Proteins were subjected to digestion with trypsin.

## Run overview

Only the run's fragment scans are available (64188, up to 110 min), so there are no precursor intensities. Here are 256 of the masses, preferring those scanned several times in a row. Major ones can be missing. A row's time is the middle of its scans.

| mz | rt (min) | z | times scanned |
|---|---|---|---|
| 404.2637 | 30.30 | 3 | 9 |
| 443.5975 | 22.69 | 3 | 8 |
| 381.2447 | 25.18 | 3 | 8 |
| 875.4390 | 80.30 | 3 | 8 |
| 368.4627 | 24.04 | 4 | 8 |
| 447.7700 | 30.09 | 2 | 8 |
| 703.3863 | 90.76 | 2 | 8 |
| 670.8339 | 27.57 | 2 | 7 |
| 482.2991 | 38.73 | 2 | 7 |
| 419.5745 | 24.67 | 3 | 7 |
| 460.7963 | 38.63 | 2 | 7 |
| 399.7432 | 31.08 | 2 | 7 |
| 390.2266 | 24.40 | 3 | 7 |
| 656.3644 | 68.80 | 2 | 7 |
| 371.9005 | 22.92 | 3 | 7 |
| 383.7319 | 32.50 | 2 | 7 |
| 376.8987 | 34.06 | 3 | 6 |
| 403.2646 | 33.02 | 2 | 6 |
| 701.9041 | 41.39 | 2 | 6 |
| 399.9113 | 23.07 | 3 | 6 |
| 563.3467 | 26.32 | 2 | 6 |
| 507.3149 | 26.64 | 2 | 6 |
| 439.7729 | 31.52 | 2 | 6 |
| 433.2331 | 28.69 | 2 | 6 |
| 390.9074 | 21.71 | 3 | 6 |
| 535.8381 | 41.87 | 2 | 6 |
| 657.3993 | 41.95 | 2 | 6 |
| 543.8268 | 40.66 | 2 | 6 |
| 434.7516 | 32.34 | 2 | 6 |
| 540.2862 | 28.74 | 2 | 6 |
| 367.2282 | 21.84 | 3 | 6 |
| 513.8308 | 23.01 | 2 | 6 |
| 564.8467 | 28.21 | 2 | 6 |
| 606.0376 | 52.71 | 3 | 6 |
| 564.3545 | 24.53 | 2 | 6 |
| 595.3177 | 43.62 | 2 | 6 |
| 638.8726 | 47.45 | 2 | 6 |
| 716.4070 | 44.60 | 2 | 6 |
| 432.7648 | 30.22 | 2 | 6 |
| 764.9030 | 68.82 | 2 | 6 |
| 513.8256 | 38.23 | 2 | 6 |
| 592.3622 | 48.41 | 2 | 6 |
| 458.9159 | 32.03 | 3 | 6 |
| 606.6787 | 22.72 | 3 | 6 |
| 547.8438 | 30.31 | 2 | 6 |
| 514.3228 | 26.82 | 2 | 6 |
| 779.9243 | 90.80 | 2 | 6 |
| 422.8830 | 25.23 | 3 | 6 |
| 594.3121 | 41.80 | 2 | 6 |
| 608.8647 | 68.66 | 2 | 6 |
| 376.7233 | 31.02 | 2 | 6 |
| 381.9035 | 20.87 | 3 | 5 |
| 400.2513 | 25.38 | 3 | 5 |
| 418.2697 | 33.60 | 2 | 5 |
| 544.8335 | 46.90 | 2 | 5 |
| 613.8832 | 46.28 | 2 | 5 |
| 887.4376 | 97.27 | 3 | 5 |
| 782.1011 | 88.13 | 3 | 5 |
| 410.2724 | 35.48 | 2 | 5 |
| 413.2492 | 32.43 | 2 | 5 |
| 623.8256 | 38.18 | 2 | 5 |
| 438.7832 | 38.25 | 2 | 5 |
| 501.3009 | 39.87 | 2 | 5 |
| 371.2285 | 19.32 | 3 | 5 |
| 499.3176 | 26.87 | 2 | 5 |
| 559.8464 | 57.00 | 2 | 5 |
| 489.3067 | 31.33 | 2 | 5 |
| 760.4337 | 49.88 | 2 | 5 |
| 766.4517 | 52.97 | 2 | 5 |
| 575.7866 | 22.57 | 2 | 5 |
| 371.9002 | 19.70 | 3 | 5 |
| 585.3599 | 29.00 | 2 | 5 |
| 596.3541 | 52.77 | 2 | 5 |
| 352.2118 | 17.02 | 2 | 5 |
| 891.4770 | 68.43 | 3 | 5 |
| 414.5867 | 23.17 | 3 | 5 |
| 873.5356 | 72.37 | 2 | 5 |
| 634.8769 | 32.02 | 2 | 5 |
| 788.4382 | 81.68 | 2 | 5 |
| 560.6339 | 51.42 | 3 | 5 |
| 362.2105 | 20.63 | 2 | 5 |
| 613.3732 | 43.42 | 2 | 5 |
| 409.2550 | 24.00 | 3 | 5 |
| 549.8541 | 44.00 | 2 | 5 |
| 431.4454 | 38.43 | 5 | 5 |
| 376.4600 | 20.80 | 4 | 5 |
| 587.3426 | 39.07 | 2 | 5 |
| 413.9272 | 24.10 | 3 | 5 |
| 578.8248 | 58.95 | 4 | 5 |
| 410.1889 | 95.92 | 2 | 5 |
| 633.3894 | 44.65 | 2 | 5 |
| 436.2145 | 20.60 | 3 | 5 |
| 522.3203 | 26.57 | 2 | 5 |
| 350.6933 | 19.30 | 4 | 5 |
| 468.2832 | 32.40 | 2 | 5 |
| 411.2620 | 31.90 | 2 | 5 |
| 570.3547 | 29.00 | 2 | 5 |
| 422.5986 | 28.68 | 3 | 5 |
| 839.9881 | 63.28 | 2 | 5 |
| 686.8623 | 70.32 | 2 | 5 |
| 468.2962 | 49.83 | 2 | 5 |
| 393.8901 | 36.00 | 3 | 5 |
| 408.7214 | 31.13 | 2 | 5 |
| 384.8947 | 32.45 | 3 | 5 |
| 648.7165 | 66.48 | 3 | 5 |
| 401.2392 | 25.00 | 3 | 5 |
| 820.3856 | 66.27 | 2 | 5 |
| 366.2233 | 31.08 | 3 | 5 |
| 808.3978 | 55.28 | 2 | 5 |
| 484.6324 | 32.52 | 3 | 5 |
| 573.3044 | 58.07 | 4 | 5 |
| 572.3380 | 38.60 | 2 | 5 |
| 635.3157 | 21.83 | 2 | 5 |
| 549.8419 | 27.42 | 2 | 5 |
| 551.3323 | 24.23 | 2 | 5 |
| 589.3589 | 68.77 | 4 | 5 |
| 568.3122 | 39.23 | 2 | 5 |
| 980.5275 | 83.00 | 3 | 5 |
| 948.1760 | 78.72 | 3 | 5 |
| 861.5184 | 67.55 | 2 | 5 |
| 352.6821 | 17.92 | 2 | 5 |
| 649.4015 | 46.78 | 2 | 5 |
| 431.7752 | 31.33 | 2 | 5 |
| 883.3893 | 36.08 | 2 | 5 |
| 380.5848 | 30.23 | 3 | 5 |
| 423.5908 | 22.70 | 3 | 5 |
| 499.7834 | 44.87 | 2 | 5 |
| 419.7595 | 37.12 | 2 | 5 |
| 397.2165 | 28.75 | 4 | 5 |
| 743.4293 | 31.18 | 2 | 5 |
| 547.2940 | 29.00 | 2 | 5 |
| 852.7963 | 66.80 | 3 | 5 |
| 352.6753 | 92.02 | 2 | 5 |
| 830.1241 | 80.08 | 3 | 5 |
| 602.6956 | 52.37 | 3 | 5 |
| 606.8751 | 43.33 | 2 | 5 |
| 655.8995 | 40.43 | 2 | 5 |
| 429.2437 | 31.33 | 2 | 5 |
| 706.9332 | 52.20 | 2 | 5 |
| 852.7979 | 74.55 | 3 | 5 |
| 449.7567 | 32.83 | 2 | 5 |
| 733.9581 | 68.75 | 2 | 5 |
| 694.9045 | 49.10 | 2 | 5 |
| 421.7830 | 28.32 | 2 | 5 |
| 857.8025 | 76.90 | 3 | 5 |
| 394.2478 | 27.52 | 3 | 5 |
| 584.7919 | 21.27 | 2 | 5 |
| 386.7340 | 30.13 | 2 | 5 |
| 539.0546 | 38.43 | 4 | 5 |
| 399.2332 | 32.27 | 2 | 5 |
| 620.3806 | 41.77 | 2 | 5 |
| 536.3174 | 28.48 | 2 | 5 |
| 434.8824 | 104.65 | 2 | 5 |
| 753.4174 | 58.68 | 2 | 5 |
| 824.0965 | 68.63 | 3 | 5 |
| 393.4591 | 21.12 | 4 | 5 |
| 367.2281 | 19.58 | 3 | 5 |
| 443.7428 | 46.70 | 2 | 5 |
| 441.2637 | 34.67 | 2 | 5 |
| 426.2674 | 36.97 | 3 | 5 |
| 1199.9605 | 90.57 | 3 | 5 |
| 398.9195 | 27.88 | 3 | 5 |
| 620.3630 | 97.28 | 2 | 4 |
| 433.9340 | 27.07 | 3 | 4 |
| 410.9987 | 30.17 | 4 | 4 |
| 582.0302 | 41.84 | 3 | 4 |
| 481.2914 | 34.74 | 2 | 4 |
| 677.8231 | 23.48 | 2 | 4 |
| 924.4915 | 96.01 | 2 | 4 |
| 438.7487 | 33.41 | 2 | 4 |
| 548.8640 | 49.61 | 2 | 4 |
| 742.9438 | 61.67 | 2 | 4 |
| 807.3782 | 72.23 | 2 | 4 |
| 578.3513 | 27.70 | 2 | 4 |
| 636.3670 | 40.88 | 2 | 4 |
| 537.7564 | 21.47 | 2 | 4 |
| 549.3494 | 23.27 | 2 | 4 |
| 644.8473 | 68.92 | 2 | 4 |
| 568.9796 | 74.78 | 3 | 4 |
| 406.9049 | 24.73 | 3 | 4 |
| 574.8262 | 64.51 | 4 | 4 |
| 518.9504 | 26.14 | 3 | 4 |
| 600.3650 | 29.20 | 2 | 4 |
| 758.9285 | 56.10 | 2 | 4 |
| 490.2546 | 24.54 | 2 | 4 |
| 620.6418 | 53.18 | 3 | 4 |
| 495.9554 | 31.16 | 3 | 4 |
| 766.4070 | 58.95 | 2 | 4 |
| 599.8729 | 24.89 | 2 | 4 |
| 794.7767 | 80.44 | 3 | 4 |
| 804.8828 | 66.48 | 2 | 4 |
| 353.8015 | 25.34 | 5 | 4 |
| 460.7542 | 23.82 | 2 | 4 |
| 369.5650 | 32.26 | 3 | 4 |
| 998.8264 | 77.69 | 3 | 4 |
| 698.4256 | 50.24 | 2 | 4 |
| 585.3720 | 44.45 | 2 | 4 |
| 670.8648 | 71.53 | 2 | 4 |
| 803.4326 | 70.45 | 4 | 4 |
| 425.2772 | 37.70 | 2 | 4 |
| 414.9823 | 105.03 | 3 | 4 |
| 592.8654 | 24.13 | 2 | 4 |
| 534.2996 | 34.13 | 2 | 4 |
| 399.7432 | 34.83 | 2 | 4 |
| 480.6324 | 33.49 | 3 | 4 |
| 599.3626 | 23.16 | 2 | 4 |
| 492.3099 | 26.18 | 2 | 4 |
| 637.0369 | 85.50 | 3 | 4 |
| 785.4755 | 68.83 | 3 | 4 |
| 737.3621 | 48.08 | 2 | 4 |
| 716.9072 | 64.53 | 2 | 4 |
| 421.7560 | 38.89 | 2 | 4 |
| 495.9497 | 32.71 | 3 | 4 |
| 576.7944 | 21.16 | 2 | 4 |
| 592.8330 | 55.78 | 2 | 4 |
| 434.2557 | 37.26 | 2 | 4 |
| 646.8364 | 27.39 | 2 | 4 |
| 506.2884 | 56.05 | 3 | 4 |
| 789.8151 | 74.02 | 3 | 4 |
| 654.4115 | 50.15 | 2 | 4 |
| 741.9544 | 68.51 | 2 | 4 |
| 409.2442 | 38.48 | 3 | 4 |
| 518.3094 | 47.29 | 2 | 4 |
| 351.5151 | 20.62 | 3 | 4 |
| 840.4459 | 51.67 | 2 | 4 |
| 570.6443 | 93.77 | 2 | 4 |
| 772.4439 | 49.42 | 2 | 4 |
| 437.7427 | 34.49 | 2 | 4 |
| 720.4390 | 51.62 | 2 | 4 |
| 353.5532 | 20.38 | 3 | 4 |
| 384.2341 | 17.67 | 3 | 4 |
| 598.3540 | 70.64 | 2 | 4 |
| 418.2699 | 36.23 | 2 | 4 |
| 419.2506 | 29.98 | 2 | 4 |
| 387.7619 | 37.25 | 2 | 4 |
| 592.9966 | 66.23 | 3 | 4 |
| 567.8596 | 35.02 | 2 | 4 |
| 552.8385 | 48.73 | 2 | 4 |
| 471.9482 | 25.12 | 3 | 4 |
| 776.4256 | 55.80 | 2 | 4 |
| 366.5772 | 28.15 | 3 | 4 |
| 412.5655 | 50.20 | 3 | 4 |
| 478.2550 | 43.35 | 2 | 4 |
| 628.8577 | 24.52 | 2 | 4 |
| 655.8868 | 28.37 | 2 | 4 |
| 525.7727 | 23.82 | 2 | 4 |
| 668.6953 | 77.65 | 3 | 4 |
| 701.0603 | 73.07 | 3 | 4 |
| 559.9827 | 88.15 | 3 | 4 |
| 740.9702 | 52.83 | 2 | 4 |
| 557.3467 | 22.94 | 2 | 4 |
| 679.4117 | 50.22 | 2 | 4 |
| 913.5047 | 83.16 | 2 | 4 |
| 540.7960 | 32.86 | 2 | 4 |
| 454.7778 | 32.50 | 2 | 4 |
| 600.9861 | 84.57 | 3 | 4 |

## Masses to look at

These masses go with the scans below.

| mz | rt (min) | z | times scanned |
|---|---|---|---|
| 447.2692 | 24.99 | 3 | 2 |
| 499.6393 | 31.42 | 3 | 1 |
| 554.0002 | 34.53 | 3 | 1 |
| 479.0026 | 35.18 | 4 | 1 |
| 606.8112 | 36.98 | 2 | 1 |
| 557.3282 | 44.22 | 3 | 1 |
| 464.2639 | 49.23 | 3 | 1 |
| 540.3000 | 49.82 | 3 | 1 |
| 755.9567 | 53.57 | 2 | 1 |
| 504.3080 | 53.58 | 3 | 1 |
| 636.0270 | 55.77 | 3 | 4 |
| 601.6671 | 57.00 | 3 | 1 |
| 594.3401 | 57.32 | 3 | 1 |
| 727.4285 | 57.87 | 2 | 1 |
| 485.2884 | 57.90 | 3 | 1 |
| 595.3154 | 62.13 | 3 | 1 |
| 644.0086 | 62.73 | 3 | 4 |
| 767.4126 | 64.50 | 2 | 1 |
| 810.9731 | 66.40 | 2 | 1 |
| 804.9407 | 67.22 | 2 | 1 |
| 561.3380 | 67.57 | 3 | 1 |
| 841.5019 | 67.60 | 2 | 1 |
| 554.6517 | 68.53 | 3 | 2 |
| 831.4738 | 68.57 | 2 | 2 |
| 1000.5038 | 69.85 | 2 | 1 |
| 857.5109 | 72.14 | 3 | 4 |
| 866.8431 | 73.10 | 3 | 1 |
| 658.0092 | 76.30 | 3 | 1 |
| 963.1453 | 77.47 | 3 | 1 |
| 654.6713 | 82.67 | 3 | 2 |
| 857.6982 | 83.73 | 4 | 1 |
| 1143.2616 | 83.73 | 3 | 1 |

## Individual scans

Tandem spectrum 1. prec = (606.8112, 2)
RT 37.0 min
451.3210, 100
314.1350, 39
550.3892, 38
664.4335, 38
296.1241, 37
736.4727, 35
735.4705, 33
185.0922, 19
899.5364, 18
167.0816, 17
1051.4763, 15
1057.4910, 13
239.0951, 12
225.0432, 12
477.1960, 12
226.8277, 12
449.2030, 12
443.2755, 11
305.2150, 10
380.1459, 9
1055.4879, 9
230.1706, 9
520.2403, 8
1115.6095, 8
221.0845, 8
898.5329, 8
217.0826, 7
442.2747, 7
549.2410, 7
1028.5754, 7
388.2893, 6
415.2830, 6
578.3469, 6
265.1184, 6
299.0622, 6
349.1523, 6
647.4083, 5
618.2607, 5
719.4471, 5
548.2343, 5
Call: unassigned

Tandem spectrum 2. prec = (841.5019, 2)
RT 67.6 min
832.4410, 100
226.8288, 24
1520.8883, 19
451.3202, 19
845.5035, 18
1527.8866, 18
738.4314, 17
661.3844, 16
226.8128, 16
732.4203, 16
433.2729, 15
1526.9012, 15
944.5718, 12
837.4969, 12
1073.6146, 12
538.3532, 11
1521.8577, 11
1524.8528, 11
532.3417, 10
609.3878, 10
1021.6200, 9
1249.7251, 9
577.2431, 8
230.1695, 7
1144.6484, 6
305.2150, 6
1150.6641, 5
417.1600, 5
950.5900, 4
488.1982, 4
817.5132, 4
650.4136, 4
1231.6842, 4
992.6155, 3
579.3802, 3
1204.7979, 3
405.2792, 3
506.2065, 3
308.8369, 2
Call: [TMTpro]-QVEALVEASK[TMTpro]
Confidence in the match: 0.99
Marked peaks: tag ion at 305.2150 | a1 at 405.2792 | b1 at 433.2729 | y1 at 451.3202 | b2 at 532.3417 | y2 at 538.3532 | y3 at 609.3878 | b3 at 661.3844 | b4 at 732.4203 | y4 at 738.4314 | a5 at 817.5132 | y5 at 837.4969 | b5 at 845.5035 | b6 at 944.5718 | y6 at 950.5900 | y7 at 1021.6200 | b7 at 1073.6146 | b8 at 1144.6484 | y8 at 1150.6641 | b9 at 1231.6842 | y9 at 1249.7251

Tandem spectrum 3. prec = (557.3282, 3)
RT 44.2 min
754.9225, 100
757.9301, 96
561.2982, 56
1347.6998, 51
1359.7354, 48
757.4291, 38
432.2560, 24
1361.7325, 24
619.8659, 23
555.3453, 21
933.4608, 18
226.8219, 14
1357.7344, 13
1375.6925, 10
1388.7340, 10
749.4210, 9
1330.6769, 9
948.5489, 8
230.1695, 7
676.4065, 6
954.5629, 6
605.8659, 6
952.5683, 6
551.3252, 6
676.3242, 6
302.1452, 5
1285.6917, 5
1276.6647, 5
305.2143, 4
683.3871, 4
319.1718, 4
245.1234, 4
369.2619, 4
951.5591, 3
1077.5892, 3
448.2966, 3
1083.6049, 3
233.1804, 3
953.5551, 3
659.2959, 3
Call: [TMTpro]-K[TMTpro]GTVDELGSR
Confidence in the match: 0.99
Marked peaks: y2-NH3 at 245.1234 | y3-NH3 at 302.1452 | tag ion at 305.2143 | y3 at 319.1718 | b1²⁺ at 369.2619 | y4 at 432.2560 | b3²⁺ at 448.2966 | precursor-H2O³⁺ at 551.3252 | b5²⁺ at 555.3453 | y5 at 561.2982 | b6²⁺ at 619.8659 | y6-NH3 at 659.2959 | y6 at 676.3242 | b7²⁺ at 676.4065 | y9 at 933.4608

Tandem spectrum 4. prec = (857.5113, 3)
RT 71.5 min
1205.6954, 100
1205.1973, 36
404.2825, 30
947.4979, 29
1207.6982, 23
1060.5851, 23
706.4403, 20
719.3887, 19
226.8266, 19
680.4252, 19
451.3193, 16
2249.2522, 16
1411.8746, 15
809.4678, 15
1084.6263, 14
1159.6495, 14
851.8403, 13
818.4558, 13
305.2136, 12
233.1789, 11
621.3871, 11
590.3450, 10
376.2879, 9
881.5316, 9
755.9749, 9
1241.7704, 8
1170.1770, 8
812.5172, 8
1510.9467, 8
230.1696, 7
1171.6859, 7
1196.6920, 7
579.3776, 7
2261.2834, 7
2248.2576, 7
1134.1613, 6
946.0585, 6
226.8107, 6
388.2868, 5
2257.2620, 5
Call: [TMTpro]-VGEEVEIVGIK[TMTpro]ETQK[TMTpro]
Confidence in the match: 0.99
Marked peaks: tag ion at 305.2136 | a1 at 376.2879 | b1 at 404.2825 | y1 at 451.3193 | y2 at 579.3776 | b3 at 590.3450 | y5²⁺ at 621.3871 | y3 at 680.4252 | y7²⁺ at 706.4403 | b4 at 719.3887 | y8²⁺ at 755.9749 | y4 at 809.4678 | y9²⁺ at 812.5172 | b5 at 818.4558 | precursor-NH3³⁺ at 851.8403 | b11²⁺ at 881.5316 | b12²⁺ at 946.0585 | b6 at 947.4979 | b7 at 1060.5851 | b8 at 1159.6495 | y5 at 1241.7704 | y7 at 1411.8746 | y8 at 1510.9467

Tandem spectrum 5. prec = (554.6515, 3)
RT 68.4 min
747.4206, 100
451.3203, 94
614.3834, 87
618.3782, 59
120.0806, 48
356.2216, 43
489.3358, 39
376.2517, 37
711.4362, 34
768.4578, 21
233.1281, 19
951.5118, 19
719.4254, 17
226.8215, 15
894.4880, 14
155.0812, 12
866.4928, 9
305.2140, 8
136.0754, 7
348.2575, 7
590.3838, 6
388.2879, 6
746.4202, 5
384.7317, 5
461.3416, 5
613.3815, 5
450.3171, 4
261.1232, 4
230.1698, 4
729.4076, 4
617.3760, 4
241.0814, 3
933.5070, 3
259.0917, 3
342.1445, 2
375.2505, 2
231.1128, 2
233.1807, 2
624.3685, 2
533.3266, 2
Call: [TMTpro]-AIEEFGPYK[TMTpro]
Confidence in the match: 0.99
Marked peaks: F immonium at 120.0806 | Y immonium at 136.0754 | int(GP) at 155.0812 | int(PY-CO) at 233.1281 | int(EE-H2O) at 241.0814 | int(EE) at 259.0917 | int(PY) at 261.1232 | tag ion at 305.2140 | a1 at 348.2575 | y3²⁺ at 356.2216 | b1 at 376.2517 | y4²⁺ at 384.7317 | y1 at 451.3203 | a2 at 461.3416 | b2 at 489.3358 | a3 at 590.3838 | y2 at 614.3834 | b3 at 618.3782 | y3 at 711.4362 | a4 at 719.4254 | b4-H2O at 729.4076 | b4 at 747.4206 | y4 at 768.4578 | a5 at 866.4928 | b5 at 894.4880 | b6-H2O at 933.5070 | b6 at 951.5118

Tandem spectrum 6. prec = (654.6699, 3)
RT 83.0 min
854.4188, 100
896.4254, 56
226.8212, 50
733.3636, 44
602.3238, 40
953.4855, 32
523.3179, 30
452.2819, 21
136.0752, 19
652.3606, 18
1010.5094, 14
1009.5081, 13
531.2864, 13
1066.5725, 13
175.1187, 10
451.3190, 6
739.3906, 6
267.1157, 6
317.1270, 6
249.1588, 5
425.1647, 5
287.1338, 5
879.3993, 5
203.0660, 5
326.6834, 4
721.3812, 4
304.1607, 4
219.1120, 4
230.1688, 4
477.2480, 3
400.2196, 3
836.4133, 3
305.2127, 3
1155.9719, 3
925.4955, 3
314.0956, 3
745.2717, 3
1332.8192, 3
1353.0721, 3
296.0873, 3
Call: [TMTpro]-FAESDVLYMANIER
Confidence in the match: 0.99
Marked peaks: Y immonium at 136.0752 | y1 at 175.1187 | int(SD) at 203.0660 | y2-NH3 at 287.1338 | y2 at 304.1607 | tag ion at 305.2127 | int(MAN) at 317.1270 | y3-NH3 at 400.2196 | b1 at 452.2819 | b2 at 523.3179 | y4 at 531.2864 | y5 at 602.3238 | b3 at 652.3606 | b4-H2O at 721.3812 | y6 at 733.3636 | b4 at 739.3906 | b5-H2O at 836.4133 | b5 at 854.4188 | y7-NH3 at 879.3993 | y7 at 896.4254 | a6 at 925.4955 | b6 at 953.4855 | y8 at 1009.5081 | y8 iso1 at 1010.5094 | b7 at 1066.5725

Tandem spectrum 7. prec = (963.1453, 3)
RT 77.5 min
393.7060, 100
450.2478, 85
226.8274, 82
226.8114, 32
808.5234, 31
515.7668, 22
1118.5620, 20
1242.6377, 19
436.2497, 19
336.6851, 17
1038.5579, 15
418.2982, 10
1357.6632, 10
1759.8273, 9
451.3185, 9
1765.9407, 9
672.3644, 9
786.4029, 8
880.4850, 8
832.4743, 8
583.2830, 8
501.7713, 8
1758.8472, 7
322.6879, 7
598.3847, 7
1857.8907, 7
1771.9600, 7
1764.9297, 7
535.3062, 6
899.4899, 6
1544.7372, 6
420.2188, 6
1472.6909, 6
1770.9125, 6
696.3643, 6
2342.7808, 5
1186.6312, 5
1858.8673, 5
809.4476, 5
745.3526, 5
Call: [TMTpro]-ETHNLMVGGTADN[Deamidated]GFGTALLYSGTR
Confidence in the match: 0.99
Marked peaks: b3²⁺ at 336.6851 | b4²⁺ at 393.7060 | y4 at 420.2188 | b5²⁺ at 450.2478 | b6²⁺ at 515.7668 | b2 at 535.3062 | y5 at 583.2830 | b3 at 672.3644 | y6 at 696.3643 | b4 at 786.4029 | y7 at 809.4476 | y8 at 880.4850 | b5 at 899.4899 | y10 at 1038.5579 | b8 at 1186.6312 | y12 at 1242.6377 | y13 at 1357.6632 | y14 at 1472.6909 | y18 at 1758.8472 | y19 at 1857.8907

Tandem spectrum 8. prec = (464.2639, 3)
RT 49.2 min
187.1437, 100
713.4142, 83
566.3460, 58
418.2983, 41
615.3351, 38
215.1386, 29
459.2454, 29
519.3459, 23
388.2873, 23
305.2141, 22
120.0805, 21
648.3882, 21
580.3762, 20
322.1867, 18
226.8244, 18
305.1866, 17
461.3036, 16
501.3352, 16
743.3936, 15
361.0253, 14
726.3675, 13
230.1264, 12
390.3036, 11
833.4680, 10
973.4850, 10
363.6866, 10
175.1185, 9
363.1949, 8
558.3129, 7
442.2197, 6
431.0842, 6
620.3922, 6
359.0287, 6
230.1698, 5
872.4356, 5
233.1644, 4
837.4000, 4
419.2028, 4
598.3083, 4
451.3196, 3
Call: [TMTpro]-ITEQGVHFR
Confidence in the match: 0.99
Marked peaks: F immonium at 120.0805 | y1 at 175.1185 | y3²⁺ at 230.1264 | tag ion at 305.2141 | y2 at 322.1867 | y6-NH3²⁺ at 363.6866 | a1 at 390.3036 | b1 at 418.2983 | y3-NH3 at 442.2197 | y3 at 459.2454 | b2-H2O at 501.3352 | b2 at 519.3459 | y4 at 558.3129 | y5-NH3 at 598.3083 | y5 at 615.3351 | a3 at 620.3922 | b3 at 648.3882 | y6-NH3 at 726.3675 | y6 at 743.3936 | b5 at 833.4680 | y7 at 872.4356 | y8 at 973.4850

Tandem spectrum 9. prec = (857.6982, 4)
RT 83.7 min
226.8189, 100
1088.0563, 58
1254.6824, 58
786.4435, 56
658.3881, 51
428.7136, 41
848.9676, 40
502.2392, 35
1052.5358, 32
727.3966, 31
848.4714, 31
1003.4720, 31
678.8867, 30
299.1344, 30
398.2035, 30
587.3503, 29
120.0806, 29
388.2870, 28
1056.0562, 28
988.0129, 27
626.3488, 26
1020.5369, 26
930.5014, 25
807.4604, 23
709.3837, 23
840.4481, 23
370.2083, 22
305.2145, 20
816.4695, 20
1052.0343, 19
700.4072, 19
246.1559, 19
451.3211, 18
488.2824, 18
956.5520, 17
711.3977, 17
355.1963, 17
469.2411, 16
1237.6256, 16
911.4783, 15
Call: [TMTpro]-ASYTM[Oxidation]EFLK[TMTpro]YDEAPSNVAQAVIEAR
Confidence in the match: 0.99
Marked peaks: F immonium at 120.0806 | y2 at 246.1559 | int(PSN) at 299.1344 | tag ion at 305.2145 | int(VAQA) at 370.2083 | int(PSNV) at 398.2035 | int(PSNVA) at 469.2411 | y4 at 488.2824 | y5 at 587.3503 | b3 at 626.3488 | y6 at 658.3881 | b4-H2O at 709.3837 | int(K[TMTpro]YD) at 711.3977 | b4 at 727.3966 | y7 at 786.4435 | b9²⁺ at 848.4714 | b9²⁺ iso1 at 848.9676 | y9 at 956.5520 | b6 at 1003.4720 | b12²⁺ at 1052.0343 | b12²⁺ iso1 at 1052.5358 | y12 at 1254.6824

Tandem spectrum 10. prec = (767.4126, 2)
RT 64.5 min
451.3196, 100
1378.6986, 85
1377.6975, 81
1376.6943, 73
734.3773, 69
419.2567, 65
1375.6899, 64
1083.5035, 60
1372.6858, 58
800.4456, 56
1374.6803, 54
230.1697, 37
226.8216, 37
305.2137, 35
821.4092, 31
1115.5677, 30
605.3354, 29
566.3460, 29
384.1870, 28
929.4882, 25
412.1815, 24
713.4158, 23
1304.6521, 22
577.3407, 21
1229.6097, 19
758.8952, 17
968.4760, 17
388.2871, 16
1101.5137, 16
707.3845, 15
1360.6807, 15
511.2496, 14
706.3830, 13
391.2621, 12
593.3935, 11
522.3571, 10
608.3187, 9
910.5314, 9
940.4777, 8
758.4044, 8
Call: [TMTpro]-NWESFDK[TMTpro]
Confidence in the match: 0.99
Marked peaks: tag ion at 305.2137 | a1 at 391.2621 | b1 at 419.2567 | y1 at 451.3196 | y2 at 566.3460 | a2 at 577.3407 | b2 at 605.3354 | a3 at 706.3830 | y3 at 713.4158 | b3 at 734.3773 | precursor-H2O²⁺ at 758.4044 | precursor-NH3²⁺ at 758.8952 | y4 at 800.4456 | b4 at 821.4092 | y5 at 929.4882 | a5 at 940.4777 | b5 at 968.4760 | b6 at 1083.5035 | y6 at 1115.5677

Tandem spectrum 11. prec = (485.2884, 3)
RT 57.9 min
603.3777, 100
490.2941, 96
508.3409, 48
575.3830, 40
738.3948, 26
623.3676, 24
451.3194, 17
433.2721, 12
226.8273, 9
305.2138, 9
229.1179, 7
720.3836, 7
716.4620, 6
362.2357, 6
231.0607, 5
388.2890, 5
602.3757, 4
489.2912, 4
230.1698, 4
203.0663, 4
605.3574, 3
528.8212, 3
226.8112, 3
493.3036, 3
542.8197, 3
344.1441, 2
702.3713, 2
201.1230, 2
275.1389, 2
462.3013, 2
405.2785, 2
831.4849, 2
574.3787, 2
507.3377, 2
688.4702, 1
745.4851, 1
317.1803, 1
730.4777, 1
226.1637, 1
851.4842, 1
Call: [TMTpro]-GAGLLDDGK[TMTpro]
Confidence in the match: 0.99
Marked peaks: int(LD-CO) at 201.1230 | int(DD-CO) at 203.0663 | y1²⁺ at 226.1637 | int(LD) at 229.1179 | int(DD) at 231.0607 | tag ion at 305.2138 | int(LDD) at 344.1441 | b1 at 362.2357 | a2 at 405.2785 | b2 at 433.2721 | y1 at 451.3194 | a3 at 462.3013 | b3 at 490.2941 | y2 at 508.3409 | a4 at 575.3830 | b4 at 603.3777 | y3-H2O at 605.3574 | y3 at 623.3676 | a5 at 688.4702 | b5 at 716.4620 | y4-H2O at 720.3836 | y4 at 738.3948 | b6 at 831.4849 | y5 at 851.4842

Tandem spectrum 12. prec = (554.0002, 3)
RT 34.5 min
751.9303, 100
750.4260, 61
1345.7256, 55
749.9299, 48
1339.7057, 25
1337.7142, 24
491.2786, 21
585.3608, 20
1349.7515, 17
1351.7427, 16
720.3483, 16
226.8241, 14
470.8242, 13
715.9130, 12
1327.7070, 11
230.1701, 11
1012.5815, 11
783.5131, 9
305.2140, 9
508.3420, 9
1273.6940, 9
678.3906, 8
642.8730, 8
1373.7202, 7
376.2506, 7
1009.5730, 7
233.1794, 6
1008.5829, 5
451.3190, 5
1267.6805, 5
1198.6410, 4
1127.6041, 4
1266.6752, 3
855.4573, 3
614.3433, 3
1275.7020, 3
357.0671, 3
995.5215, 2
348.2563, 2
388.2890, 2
Call: [TMTpro]-ADGGDK[TMTpro]GK[TMTpro]
Confidence in the match: 0.99
Marked peaks: tag ion at 305.2140 | a1 at 348.2563 | b1 at 376.2506 | y1 at 451.3190 | y3²⁺ at 470.8242 | b2 at 491.2786 | y2 at 508.3420 | y6²⁺ at 585.3608 | y7²⁺ at 642.8730 | b5 at 720.3483

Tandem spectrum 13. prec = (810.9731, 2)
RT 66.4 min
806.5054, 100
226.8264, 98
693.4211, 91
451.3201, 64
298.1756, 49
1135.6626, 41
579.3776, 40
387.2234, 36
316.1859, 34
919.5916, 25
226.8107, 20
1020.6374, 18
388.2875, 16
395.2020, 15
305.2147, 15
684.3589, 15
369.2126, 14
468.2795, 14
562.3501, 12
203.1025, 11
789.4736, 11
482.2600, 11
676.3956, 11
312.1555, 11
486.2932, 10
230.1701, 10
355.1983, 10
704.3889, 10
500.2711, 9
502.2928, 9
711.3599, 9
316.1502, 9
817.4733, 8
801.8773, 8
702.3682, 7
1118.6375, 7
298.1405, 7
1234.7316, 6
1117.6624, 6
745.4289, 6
Call: TTIAVDTIINQK[TMTpro]
Confidence in the match: 0.90
Marked peaks: b2 at 203.1025 | int(VDT-H2O) at 298.1405 | b3-H2O at 298.1756 | tag ion at 305.2147 | int(VDT) at 316.1502 | b3 at 316.1859 | b4-H2O at 369.2126 | b4 at 387.2234 | y1 at 451.3201 | b5-H2O at 468.2795 | b5 at 486.2932 | y2-NH3 at 562.3501 | y2 at 579.3776 | y3-NH3 at 676.3956 | b7-H2O at 684.3589 | y3 at 693.4211 | b7 at 702.3682 | y4-NH3 at 789.4736 | y4 at 806.5054 | y5 at 919.5916 | y6 at 1020.6374 | y7-H2O at 1117.6624 | y7-NH3 at 1118.6375 | y7 at 1135.6626 | y8 at 1234.7316

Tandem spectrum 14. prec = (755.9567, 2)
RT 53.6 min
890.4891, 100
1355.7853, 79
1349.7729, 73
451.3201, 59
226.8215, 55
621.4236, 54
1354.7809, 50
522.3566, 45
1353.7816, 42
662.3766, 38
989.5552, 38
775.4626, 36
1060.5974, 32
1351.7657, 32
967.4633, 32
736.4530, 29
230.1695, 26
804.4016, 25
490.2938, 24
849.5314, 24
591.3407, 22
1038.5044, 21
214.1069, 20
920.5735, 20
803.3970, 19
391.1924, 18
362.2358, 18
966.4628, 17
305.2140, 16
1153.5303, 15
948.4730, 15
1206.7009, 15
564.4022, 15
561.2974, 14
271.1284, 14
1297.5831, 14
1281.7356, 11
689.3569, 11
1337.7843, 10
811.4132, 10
Call: [TMTpro]-GQTALDVAK[TMTpro]
Confidence in the match: 0.99
Marked peaks: tag ion at 305.2140 | b1 at 362.2358 | y1 at 451.3201 | b2 at 490.2938 | y2 at 522.3566 | b3 at 591.3407 | y3 at 621.4236 | b4 at 662.3766 | y4 at 736.4530 | b5 at 775.4626 | y5 at 849.5314 | b6 at 890.4891 | y6 at 920.5735 | b7 at 989.5552 | b8 at 1060.5974

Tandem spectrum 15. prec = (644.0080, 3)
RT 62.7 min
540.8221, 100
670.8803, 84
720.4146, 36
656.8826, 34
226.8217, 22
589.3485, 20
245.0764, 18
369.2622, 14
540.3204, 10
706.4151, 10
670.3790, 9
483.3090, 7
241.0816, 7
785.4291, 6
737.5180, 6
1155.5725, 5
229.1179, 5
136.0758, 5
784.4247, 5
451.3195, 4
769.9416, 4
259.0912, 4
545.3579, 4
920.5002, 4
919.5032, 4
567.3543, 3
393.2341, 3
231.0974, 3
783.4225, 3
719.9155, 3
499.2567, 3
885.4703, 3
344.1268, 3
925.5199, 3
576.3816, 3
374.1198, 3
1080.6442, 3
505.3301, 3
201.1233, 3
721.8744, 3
Call: [TMTpro]-K[TMTpro]PMDPYVVEED
Confidence in the match: 0.99
Marked peaks: Y immonium at 136.0758 | int(VE-CO) at 201.1233 | int(VE) at 229.1179 | int(EE-CO) at 231.0974 | int(EE-H2O) at 241.0816 | y2-H2O at 245.0764 | int(EE) at 259.0912 | int(PMD) at 344.1268 | b1²⁺ at 369.2622 | y3-H2O at 374.1198 | b3²⁺ at 483.3090 | b4²⁺ at 540.8221 | b5²⁺ at 589.3485 | b6²⁺ at 670.8803 | b7²⁺ at 720.4146 | b1 at 737.5180 | b8²⁺ at 769.9416 | b4 at 1080.6442

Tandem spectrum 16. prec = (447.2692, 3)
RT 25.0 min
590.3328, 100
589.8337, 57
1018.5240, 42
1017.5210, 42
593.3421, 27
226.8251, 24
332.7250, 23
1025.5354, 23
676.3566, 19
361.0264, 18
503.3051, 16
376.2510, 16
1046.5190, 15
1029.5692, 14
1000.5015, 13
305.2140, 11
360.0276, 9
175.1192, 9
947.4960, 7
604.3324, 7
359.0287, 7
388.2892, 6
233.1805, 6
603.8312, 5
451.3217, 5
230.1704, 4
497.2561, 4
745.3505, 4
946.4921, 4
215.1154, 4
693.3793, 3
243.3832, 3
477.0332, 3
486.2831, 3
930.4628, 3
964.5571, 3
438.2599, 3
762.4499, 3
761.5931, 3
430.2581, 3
Call: no confident match

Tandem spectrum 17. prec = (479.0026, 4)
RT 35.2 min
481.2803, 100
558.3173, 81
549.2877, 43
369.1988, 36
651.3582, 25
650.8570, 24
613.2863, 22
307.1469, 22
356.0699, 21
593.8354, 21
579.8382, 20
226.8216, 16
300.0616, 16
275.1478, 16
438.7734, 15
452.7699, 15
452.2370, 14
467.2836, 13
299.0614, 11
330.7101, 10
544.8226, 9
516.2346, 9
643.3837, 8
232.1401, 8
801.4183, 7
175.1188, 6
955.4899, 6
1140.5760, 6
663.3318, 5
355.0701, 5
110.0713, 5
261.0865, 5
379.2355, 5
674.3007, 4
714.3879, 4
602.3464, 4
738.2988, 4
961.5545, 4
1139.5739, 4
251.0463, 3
Call: [TMTpro]-RAGAPFGPGANPM[Oxidation]HGR
Confidence in the match: 0.99
Marked peaks: H immonium at 110.0713 | y1 at 175.1188 | y2 at 232.1401 | y5-CH4SO²⁺ at 275.1478 | y5²⁺ at 307.1469 | b4²⁺ at 330.7101 | y3 at 369.1988 | b5²⁺ at 379.2355 | y4-CH4SO at 452.2370 | b6²⁺ at 452.7699 | b7²⁺ at 481.2803 | y4 at 516.2346 | y5-CH4SO at 549.2877 | b9²⁺ at 558.3173 | b10²⁺ at 593.8354 | y5 at 613.2863 | b4-NH3 at 643.3837 | b11²⁺ at 650.8570 | b11²⁺ iso1 at 651.3582 | y6-CH4SO at 663.3318 | b7 at 961.5545

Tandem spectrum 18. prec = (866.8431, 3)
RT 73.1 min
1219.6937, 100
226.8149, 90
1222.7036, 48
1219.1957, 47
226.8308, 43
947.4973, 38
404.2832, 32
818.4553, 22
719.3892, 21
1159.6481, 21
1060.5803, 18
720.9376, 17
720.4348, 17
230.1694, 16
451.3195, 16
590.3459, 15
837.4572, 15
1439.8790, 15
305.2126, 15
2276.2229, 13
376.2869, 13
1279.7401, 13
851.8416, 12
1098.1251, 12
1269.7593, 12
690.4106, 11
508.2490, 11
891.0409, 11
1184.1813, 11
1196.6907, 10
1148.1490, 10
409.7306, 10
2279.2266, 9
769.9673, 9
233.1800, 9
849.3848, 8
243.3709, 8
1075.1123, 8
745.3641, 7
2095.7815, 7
Compared with scan 4, the neutral mass is about 28.00 Da heavier. The peaks in common include scan 4's b1, b3, b4, b5, b6, b7, b8 and y1. Moved by the same mass, divided by the ion's charge: scan 4's y4 to 837.4572, y5 to 1269.7593, y7 to 1439.8790, y7²⁺ to 720.4348, y8²⁺ to 769.9673.
Call: [TMTpro]-VGEEVEIVGIK[TMTpro]ET[Formyl]QK[TMTpro]
Confidence in the match: 0.85
Marked peaks: tag ion at 305.2126 | a1 at 376.2869 | b1 at 404.2832 | y1 at 451.3195 | b3 at 590.3459 | y3-H2O at 690.4106 | b4 at 719.3892 | y7²⁺ at 720.4348 | y7²⁺ iso1 at 720.9376 | y8²⁺ at 769.9673 | b5 at 818.4553 | y4 at 837.4572 | y10²⁺ at 891.0409 | b6 at 947.4973 | b7 at 1060.5803 | y14²⁺ at 1098.1251 | b8 at 1159.6481 | y5 at 1269.7593 | y7 at 1439.8790

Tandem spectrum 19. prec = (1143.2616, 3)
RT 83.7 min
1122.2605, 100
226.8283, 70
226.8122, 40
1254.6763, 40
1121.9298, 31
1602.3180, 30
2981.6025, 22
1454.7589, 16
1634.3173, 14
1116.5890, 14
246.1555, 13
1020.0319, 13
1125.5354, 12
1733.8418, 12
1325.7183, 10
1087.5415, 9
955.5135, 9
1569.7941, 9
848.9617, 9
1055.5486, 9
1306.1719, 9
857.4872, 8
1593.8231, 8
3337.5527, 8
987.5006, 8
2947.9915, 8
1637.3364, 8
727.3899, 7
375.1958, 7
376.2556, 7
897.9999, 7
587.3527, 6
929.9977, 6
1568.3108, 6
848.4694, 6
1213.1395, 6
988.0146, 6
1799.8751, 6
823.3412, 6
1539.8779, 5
Same neutral mass as scan 9, at another charge and at about the same time. The peaks in common include scan 9's b4, b9²⁺, y2, y5 and y12.
Call: [TMTpro]-ASYTM[Oxidation]EFLK[TMTpro]YDEAPSNVAQAVIEAR
Confidence in the match: 0.99
Marked peaks: y2 at 246.1555 | y3 at 375.1958 | b1 at 376.2556 | y5 at 587.3527 | b4 at 727.3899 | b9²⁺ at 848.4694 | y8 at 857.4872 | b10²⁺ at 929.9977 | b11²⁺ at 987.5006 | b13²⁺ at 1087.5415 | precursor-CH4SO³⁺ at 1121.9298 | precursor-CH4SO³⁺ iso1 at 1122.2605 | y19²⁺ at 1213.1395 | y12 at 1254.6763 | y13 at 1325.7183 | y14 at 1454.7589 | y15 at 1569.7941

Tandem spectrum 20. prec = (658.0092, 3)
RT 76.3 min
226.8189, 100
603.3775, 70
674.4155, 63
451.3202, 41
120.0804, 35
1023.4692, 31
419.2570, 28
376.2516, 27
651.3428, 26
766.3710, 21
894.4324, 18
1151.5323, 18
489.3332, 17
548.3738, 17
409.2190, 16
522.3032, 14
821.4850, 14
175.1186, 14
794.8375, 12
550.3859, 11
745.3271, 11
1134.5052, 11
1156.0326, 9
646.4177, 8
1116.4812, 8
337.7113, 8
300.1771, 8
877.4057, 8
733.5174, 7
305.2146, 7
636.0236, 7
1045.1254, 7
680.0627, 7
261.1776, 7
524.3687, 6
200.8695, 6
Call: [TMTpro]-ALNAFQEQDEIFSR
Confidence in the match: 0.99
Marked peaks: F immonium at 120.0804 | y1 at 175.1186 | tag ion at 305.2146 | b1 at 376.2516 | y3 at 409.2190 | b2 at 489.3332 | y4 at 522.3032 | b3 at 603.3775 | a4 at 646.4177 | y5 at 651.3428 | b4 at 674.4155 | y6 at 766.3710 | b5 at 821.4850 | y7-NH3 at 877.4057 | y7 at 894.4324 | y8 at 1023.4692 | y9-NH3 at 1134.5052 | y9 at 1151.5323

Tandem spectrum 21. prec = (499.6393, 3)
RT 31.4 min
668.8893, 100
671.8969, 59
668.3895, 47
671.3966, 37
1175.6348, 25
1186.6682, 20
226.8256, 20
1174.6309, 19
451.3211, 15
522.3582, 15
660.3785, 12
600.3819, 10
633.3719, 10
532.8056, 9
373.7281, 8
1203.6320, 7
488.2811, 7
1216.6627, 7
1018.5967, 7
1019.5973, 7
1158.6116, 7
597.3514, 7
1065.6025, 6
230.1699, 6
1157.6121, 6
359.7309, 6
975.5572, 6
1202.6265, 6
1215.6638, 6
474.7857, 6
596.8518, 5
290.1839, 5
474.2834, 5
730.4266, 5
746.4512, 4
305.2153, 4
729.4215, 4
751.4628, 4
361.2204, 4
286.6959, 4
Call: [TMTpro]-RGVETQAK[TMTpro]
Confidence in the match: 0.90
Marked peaks: tag ion at 305.2153 | b4²⁺ at 373.7281 | y1 at 451.3211 | b6²⁺ at 488.2811 | y2 at 522.3582 | b3-NH3 at 600.3819 | b4-NH3 at 729.4215 | b4 at 746.4512 | y4 at 751.4628 | b6 at 975.5572 | y7-H2O at 1018.5967 | y7-H2O iso1 at 1019.5973

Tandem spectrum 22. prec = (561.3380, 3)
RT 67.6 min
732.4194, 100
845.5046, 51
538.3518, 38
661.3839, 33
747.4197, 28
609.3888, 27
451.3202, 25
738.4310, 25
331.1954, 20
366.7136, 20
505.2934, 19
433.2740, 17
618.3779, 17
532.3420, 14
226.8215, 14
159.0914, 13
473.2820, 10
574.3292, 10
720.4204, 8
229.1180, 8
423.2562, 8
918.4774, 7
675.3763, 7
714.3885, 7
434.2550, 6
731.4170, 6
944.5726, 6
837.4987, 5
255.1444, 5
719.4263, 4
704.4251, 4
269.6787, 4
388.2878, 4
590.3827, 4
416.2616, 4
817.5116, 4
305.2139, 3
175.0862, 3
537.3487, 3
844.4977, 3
Same neutral mass as scan 2, in a different charge state and at about the same time. The peaks in common include scan 2's b4, b5, b6, y1, y2, y3, y4 and y5.
Call: [TMTpro]-QVEALVEASK[TMTpro]
Confidence in the match: 0.99
Marked peaks: int(VE) at 229.1180 | y2²⁺ at 269.6787 | tag ion at 305.2139 | b1 at 433.2740 | y1 at 451.3202 | b2 at 532.3420 | y2 at 538.3518 | y3 at 609.3888 | b3 at 661.3839 | a4 at 704.4251 | y4-H2O at 720.4204 | b4 at 732.4194 | y4 at 738.4310 | a5 at 817.5116 | y5 at 837.4987 | b5 at 845.5046 | b6 at 944.5726

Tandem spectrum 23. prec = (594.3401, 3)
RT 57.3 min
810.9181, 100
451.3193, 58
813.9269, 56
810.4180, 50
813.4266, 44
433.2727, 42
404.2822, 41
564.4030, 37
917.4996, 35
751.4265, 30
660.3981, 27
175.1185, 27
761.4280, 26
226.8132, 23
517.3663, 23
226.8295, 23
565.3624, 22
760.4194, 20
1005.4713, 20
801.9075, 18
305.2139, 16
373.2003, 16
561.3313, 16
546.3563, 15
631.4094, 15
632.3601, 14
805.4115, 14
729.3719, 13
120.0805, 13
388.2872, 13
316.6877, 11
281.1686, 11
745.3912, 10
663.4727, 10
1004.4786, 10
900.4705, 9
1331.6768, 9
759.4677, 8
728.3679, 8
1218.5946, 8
Call: [TMTpro]-VLNNGDLGENK[TMTpro]
Confidence in the match: 0.99
Marked peaks: tag ion at 305.2139 | b1 at 404.2822 | y1 at 451.3193 | b2 at 517.3663 | y2 at 565.3624 | b3 at 631.4094 | y4 at 751.4265 | b6-NH3 at 900.4705 | b6 at 917.4996

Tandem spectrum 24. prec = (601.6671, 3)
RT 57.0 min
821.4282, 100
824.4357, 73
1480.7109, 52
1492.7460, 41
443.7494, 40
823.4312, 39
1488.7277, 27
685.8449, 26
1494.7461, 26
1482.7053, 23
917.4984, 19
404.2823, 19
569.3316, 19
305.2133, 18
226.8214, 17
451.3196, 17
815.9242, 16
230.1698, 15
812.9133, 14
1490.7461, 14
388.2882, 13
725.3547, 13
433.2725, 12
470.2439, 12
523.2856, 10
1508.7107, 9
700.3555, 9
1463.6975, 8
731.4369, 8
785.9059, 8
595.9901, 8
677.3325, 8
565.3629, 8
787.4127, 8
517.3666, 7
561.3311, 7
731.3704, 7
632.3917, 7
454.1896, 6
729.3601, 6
Relative to scan 23, this peptide measures about 21.98 Da heavier. The peaks in common include that scan's b1, b2, b6, y1 and y2.
Call: [TMTpro]-VLNNGDLGENK[TMTpro] plus a sodium ion in place of a proton (+21.982 Da), site not determined
Confidence in the match: 0.90
Marked peaks: tag ion at 305.2133 | b1 at 404.2823 | y5²⁺ at 443.7494 | y1 at 451.3196 | b2 at 517.3666 | y2 at 565.3629 | precursor-NH3³⁺ at 595.9901 | y10²⁺ at 700.3555 | b6 at 917.4984

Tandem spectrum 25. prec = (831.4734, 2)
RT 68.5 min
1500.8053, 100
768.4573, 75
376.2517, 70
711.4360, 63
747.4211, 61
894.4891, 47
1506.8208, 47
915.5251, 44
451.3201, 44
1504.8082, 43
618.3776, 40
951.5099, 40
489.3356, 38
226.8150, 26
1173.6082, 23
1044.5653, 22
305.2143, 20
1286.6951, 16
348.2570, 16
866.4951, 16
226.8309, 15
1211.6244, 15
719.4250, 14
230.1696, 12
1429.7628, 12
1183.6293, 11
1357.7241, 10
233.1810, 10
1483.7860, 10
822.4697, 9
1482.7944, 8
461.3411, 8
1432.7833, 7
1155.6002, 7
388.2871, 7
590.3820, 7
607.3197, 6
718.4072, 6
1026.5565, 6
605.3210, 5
The same neutral mass as scan 5, at another charge and at about the same time. Shared peaks include that scan's b2, b3, b4, b5, b6, y1, y3 and y4.
Call: [TMTpro]-AIEEFGPYK[TMTpro]
Confidence in the match: 0.99
Marked peaks: tag ion at 305.2143 | a1 at 348.2570 | b1 at 376.2517 | y1 at 451.3201 | a2 at 461.3411 | b2 at 489.3356 | a3 at 590.3820 | b3 at 618.3776 | y3 at 711.4360 | a4 at 719.4250 | b4 at 747.4211 | y4 at 768.4573 | precursor-H2O²⁺ at 822.4697 | a5 at 866.4951 | b5 at 894.4891 | y5 at 915.5251 | b6 at 951.5099 | y6-H2O at 1026.5565 | y6 at 1044.5653 | y7-H2O at 1155.6002 | y7 at 1173.6082 | a8 at 1183.6293 | b8 at 1211.6244 | y8 at 1286.6951

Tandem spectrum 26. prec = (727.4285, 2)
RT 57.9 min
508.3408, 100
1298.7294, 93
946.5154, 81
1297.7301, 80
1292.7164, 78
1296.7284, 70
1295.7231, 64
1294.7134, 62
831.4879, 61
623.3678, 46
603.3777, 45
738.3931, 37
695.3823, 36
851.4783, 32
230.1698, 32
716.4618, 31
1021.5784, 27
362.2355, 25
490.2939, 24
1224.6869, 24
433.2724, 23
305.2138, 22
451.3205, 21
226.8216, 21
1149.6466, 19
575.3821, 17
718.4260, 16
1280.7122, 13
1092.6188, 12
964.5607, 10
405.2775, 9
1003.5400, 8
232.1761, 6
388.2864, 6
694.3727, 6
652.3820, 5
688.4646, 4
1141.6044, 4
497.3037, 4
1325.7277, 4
The same neutral mass as scan 11, at another charge and at about the same time. The peaks in common include that scan's b4, b5, b6, y1, y2, y3, y4 and y5.
Call: [TMTpro]-GAGLLDDGK[TMTpro]
Confidence in the match: 0.99
Marked peaks: tag ion at 305.2138 | b1 at 362.2355 | a2 at 405.2775 | b2 at 433.2724 | y1 at 451.3205 | b3 at 490.2939 | y2 at 508.3408 | a4 at 575.3821 | b4 at 603.3777 | y3 at 623.3678 | a5 at 688.4646 | b5 at 716.4618 | precursor-H2O²⁺ at 718.4260 | y4 at 738.3931 | b6 at 831.4879 | y5 at 851.4783 | b7 at 946.5154 | y6 at 964.5607 | b8 at 1003.5400 | y7 at 1021.5784 | y8 at 1092.6188

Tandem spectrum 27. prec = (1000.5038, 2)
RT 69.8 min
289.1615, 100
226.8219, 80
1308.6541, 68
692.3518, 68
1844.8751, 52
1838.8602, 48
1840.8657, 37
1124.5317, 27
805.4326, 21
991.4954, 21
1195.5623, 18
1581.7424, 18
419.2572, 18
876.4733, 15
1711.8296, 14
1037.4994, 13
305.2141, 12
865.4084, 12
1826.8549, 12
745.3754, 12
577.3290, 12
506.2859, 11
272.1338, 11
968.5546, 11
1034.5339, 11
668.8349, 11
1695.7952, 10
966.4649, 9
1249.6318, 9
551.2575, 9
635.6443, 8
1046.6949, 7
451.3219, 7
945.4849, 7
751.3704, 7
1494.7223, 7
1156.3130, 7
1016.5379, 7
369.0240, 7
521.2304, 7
Call: [TMTpro]-NSADLASATNSLFDNR
Confidence in the match: 0.99
Marked peaks: y2-NH3 at 272.1338 | y2 at 289.1615 | tag ion at 305.2141 | b1 at 419.2572 | b2 at 506.2859 | y4 at 551.2575 | b3 at 577.3290 | b4 at 692.3518 | y6 at 751.3704 | b5 at 805.4326 | y7 at 865.4084 | b6 at 876.4733 | b7-H2O at 945.4849 | y8 at 966.4649 | precursor-H2O²⁺ at 991.4954 | b8-H2O at 1016.5379 | b8 at 1034.5339 | y9 at 1037.4994 | y10 at 1124.5317 | y11 at 1195.5623 | b10 at 1249.6318 | y12 at 1308.6541 | y14 at 1494.7223 | y15 at 1581.7424 | b14 at 1711.8296

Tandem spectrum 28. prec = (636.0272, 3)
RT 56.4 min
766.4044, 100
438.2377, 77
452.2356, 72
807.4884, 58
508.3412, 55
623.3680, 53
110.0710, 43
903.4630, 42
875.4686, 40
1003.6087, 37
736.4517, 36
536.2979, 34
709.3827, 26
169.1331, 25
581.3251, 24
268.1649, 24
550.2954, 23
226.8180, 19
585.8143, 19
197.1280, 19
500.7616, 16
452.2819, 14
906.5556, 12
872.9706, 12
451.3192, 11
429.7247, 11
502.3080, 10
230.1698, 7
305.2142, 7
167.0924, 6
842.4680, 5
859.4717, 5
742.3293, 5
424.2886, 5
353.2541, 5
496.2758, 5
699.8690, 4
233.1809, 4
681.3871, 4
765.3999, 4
Call: [TMTpro]-FEQGHPVALN[Deamidated]GK[TMTpro]
Confidence in the match: 0.99
Marked peaks: H immonium at 110.0710 | int(PV-CO) at 169.1331 | int(PV) at 197.1280 | int(PVA) at 268.1649 | tag ion at 305.2142 | a1 at 424.2886 | y1 at 451.3192 | b5²⁺ at 452.2356 | b1 at 452.2819 | int(PVALN[Deamidated]) at 496.2758 | b6²⁺ at 500.7616 | y7²⁺ at 502.3080 | y2 at 508.3412 | b7²⁺ at 550.2954 | b2 at 581.3251 | b8²⁺ at 585.8143 | y3 at 623.3680 | a3 at 681.3871 | b10²⁺ at 699.8690 | b3 at 709.3827 | y4 at 736.4517 | b4 at 766.4044 | y5 at 807.4884 | a5 at 875.4686 | b5 at 903.4630 | y6 at 906.5556 | y7 at 1003.6087

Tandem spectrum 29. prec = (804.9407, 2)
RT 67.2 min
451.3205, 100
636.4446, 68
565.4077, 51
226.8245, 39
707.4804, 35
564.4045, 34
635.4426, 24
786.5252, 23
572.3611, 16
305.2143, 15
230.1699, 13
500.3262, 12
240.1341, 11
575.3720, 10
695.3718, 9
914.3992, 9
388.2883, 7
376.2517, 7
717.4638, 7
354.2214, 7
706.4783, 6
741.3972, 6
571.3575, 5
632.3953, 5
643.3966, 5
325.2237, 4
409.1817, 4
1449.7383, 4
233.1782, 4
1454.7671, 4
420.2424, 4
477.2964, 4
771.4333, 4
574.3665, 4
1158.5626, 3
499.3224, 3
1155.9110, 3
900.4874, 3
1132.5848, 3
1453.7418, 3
Call: [TMTpro]-ATFFEEEK[TMTpro]
Confidence in the match: 0.98
Marked peaks: tag ion at 305.2143 | b1 at 376.2517 | y1 at 451.3205 | b2 at 477.2964 | b4 at 771.4333 | b5 at 900.4874 | y6 at 1132.5848 | b7 at 1158.5626

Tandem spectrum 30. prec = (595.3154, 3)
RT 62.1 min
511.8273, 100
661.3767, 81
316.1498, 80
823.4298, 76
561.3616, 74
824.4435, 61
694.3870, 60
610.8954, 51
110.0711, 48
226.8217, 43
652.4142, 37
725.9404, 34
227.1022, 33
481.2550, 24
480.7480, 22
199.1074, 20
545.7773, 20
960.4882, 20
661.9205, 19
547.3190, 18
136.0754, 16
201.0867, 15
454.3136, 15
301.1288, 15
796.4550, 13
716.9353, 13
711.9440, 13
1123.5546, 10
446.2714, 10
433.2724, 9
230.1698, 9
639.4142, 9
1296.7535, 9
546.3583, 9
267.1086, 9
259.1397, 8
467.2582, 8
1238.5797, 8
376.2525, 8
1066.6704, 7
Call: [TMTpro]-AGLDYHEFTAVTR
Confidence in the match: 0.99
Marked peaks: H immonium at 110.0711 | Y immonium at 136.0754 | y2-NH3 at 259.1397 | int(HE) at 267.1086 | int(YH) at 301.1288 | b1 at 376.2525 | b2 at 433.2724 | y4 at 446.2714 | y8²⁺ at 480.7480 | b6²⁺ at 481.2550 | b7²⁺ at 545.7773 | b3 at 546.3583 | y5 at 547.3190 | b4 at 661.3767 | y6 at 694.3870 | a5 at 796.4550 | y7 at 823.4298 | b5 at 824.4435 | y8 at 960.4882 | y9 at 1123.5546 | y10 at 1238.5797

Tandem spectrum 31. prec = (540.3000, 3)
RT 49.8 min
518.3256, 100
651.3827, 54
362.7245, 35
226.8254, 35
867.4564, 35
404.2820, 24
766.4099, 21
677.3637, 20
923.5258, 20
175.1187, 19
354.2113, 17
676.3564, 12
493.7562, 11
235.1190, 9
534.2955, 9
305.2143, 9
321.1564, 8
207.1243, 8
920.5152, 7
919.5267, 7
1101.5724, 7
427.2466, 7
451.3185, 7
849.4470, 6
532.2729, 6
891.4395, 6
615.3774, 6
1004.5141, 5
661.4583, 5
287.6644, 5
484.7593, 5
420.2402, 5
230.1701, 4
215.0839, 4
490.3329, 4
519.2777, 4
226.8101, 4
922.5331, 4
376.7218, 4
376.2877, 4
Call: [TMTpro]-VNPHTN[Deamidated]SLIYR
Confidence in the match: 0.99
Marked peaks: y1 at 175.1187 | int(PH-CO) at 207.1243 | int(PH) at 235.1190 | tag ion at 305.2143 | y2-NH3 at 321.1564 | a1 at 376.2877 | b4²⁺ at 376.7218 | b1 at 404.2820 | b5²⁺ at 427.2466 | b6²⁺ at 484.7593 | a2 at 490.3329 | y8-H2O²⁺ at 493.7562 | b2 at 518.3256 | precursor-H2O³⁺ at 534.2955 | b3 at 615.3774 | y5 at 651.3827 | y6 at 766.4099 | y7-H2O at 849.4470 | y7 at 867.4564 | y8 at 1004.5141 | y9 at 1101.5724

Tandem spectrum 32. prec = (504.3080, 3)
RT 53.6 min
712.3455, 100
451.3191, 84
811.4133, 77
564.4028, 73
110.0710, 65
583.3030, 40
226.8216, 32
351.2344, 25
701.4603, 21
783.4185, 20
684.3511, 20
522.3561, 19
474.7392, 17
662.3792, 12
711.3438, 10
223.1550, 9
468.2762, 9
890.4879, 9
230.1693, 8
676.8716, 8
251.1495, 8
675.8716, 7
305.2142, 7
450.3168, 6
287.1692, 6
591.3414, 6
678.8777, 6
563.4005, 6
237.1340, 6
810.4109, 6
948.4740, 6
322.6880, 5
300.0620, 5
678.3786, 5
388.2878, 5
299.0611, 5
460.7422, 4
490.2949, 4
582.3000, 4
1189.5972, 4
The same neutral mass as scan 14, in a different charge state and at about the same time. The peaks in common include that scan's b2, b3, b4, b6, y1 and y2.
Call: [TMTpro]-GQTALDVAK[TMTpro]
Confidence in the match: 0.99
Marked peaks: tag ion at 305.2142 | y1 at 451.3191 | b2 at 490.2949 | y2 at 522.3561 | b3 at 591.3414 | b4 at 662.3792 | b6 at 890.4879
Another precursor seems to contribute: [TMTpro]-YDEVHLK[TMTpro] (3+, m/z 504.63): y2 at 564.4028 | b2 at 583.3030 | y3 at 701.4603 | b3 at 712.3455 | b4 at 811.4133 | b5 at 948.4740

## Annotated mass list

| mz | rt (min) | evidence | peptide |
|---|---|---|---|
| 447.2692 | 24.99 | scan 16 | no label |
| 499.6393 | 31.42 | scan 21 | [TMTpro]-RGVETQAK[TMTpro] |
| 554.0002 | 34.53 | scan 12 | [TMTpro]-ADGGDK[TMTpro]GK[TMTpro] |
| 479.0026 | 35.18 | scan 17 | [TMTpro]-RAGAPFGPGANPM[Oxidation]HGR |
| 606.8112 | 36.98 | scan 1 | no label |
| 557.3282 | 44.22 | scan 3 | [TMTpro]-K[TMTpro]GTVDELGSR |
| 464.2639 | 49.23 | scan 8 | [TMTpro]-ITEQGVHFR |
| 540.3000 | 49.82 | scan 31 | [TMTpro]-VNPHTN[Deamidated]SLIYR |
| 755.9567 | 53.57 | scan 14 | [TMTpro]-GQTALDVAK[TMTpro] |
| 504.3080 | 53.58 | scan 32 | [TMTpro]-GQTALDVAK[TMTpro] |
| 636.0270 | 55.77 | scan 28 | [TMTpro]-FEQGHPVALN[Deamidated]GK[TMTpro] |
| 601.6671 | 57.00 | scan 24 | [TMTpro]-VLNNGDLGENK[TMTpro] + a sodium ion in place of a proton (+21.982 Da) (site open) |
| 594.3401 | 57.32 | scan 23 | [TMTpro]-VLNNGDLGENK[TMTpro] |
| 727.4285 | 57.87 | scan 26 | [TMTpro]-GAGLLDDGK[TMTpro] |
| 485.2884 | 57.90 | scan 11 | [TMTpro]-GAGLLDDGK[TMTpro] |
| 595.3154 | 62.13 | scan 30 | [TMTpro]-AGLDYHEFTAVTR |
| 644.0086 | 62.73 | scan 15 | [TMTpro]-K[TMTpro]PMDPYVVEED |
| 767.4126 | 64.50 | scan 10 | [TMTpro]-NWESFDK[TMTpro] |
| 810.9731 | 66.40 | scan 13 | TTIAVDTIINQK[TMTpro] |
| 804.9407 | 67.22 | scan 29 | [TMTpro]-ATFFEEEK[TMTpro] |
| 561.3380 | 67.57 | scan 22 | [TMTpro]-QVEALVEASK[TMTpro] |
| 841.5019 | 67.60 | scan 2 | [TMTpro]-QVEALVEASK[TMTpro] |
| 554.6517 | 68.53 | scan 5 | [TMTpro]-AIEEFGPYK[TMTpro] |
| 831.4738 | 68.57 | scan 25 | [TMTpro]-AIEEFGPYK[TMTpro] |
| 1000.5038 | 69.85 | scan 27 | [TMTpro]-NSADLASATNSLFDNR |
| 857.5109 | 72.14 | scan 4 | [TMTpro]-VGEEVEIVGIK[TMTpro]ETQK[TMTpro] |
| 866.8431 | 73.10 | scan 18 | [TMTpro]-VGEEVEIVGIK[TMTpro]ET[Formyl]QK[TMTpro] |
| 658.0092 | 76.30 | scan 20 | [TMTpro]-ALNAFQEQDEIFSR |
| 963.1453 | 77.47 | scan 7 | [TMTpro]-ETHNLMVGGTADN[Deamidated]GFGTALLYSGTR |
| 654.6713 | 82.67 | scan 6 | [TMTpro]-FAESDVLYMANIER |
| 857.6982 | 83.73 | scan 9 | [TMTpro]-ASYTM[Oxidation]EFLK[TMTpro]YDEAPSNVAQAVIEAR |
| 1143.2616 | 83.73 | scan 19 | [TMTpro]-ASYTM[Oxidation]EFLK[TMTpro]YDEAPSNVAQAVIEAR |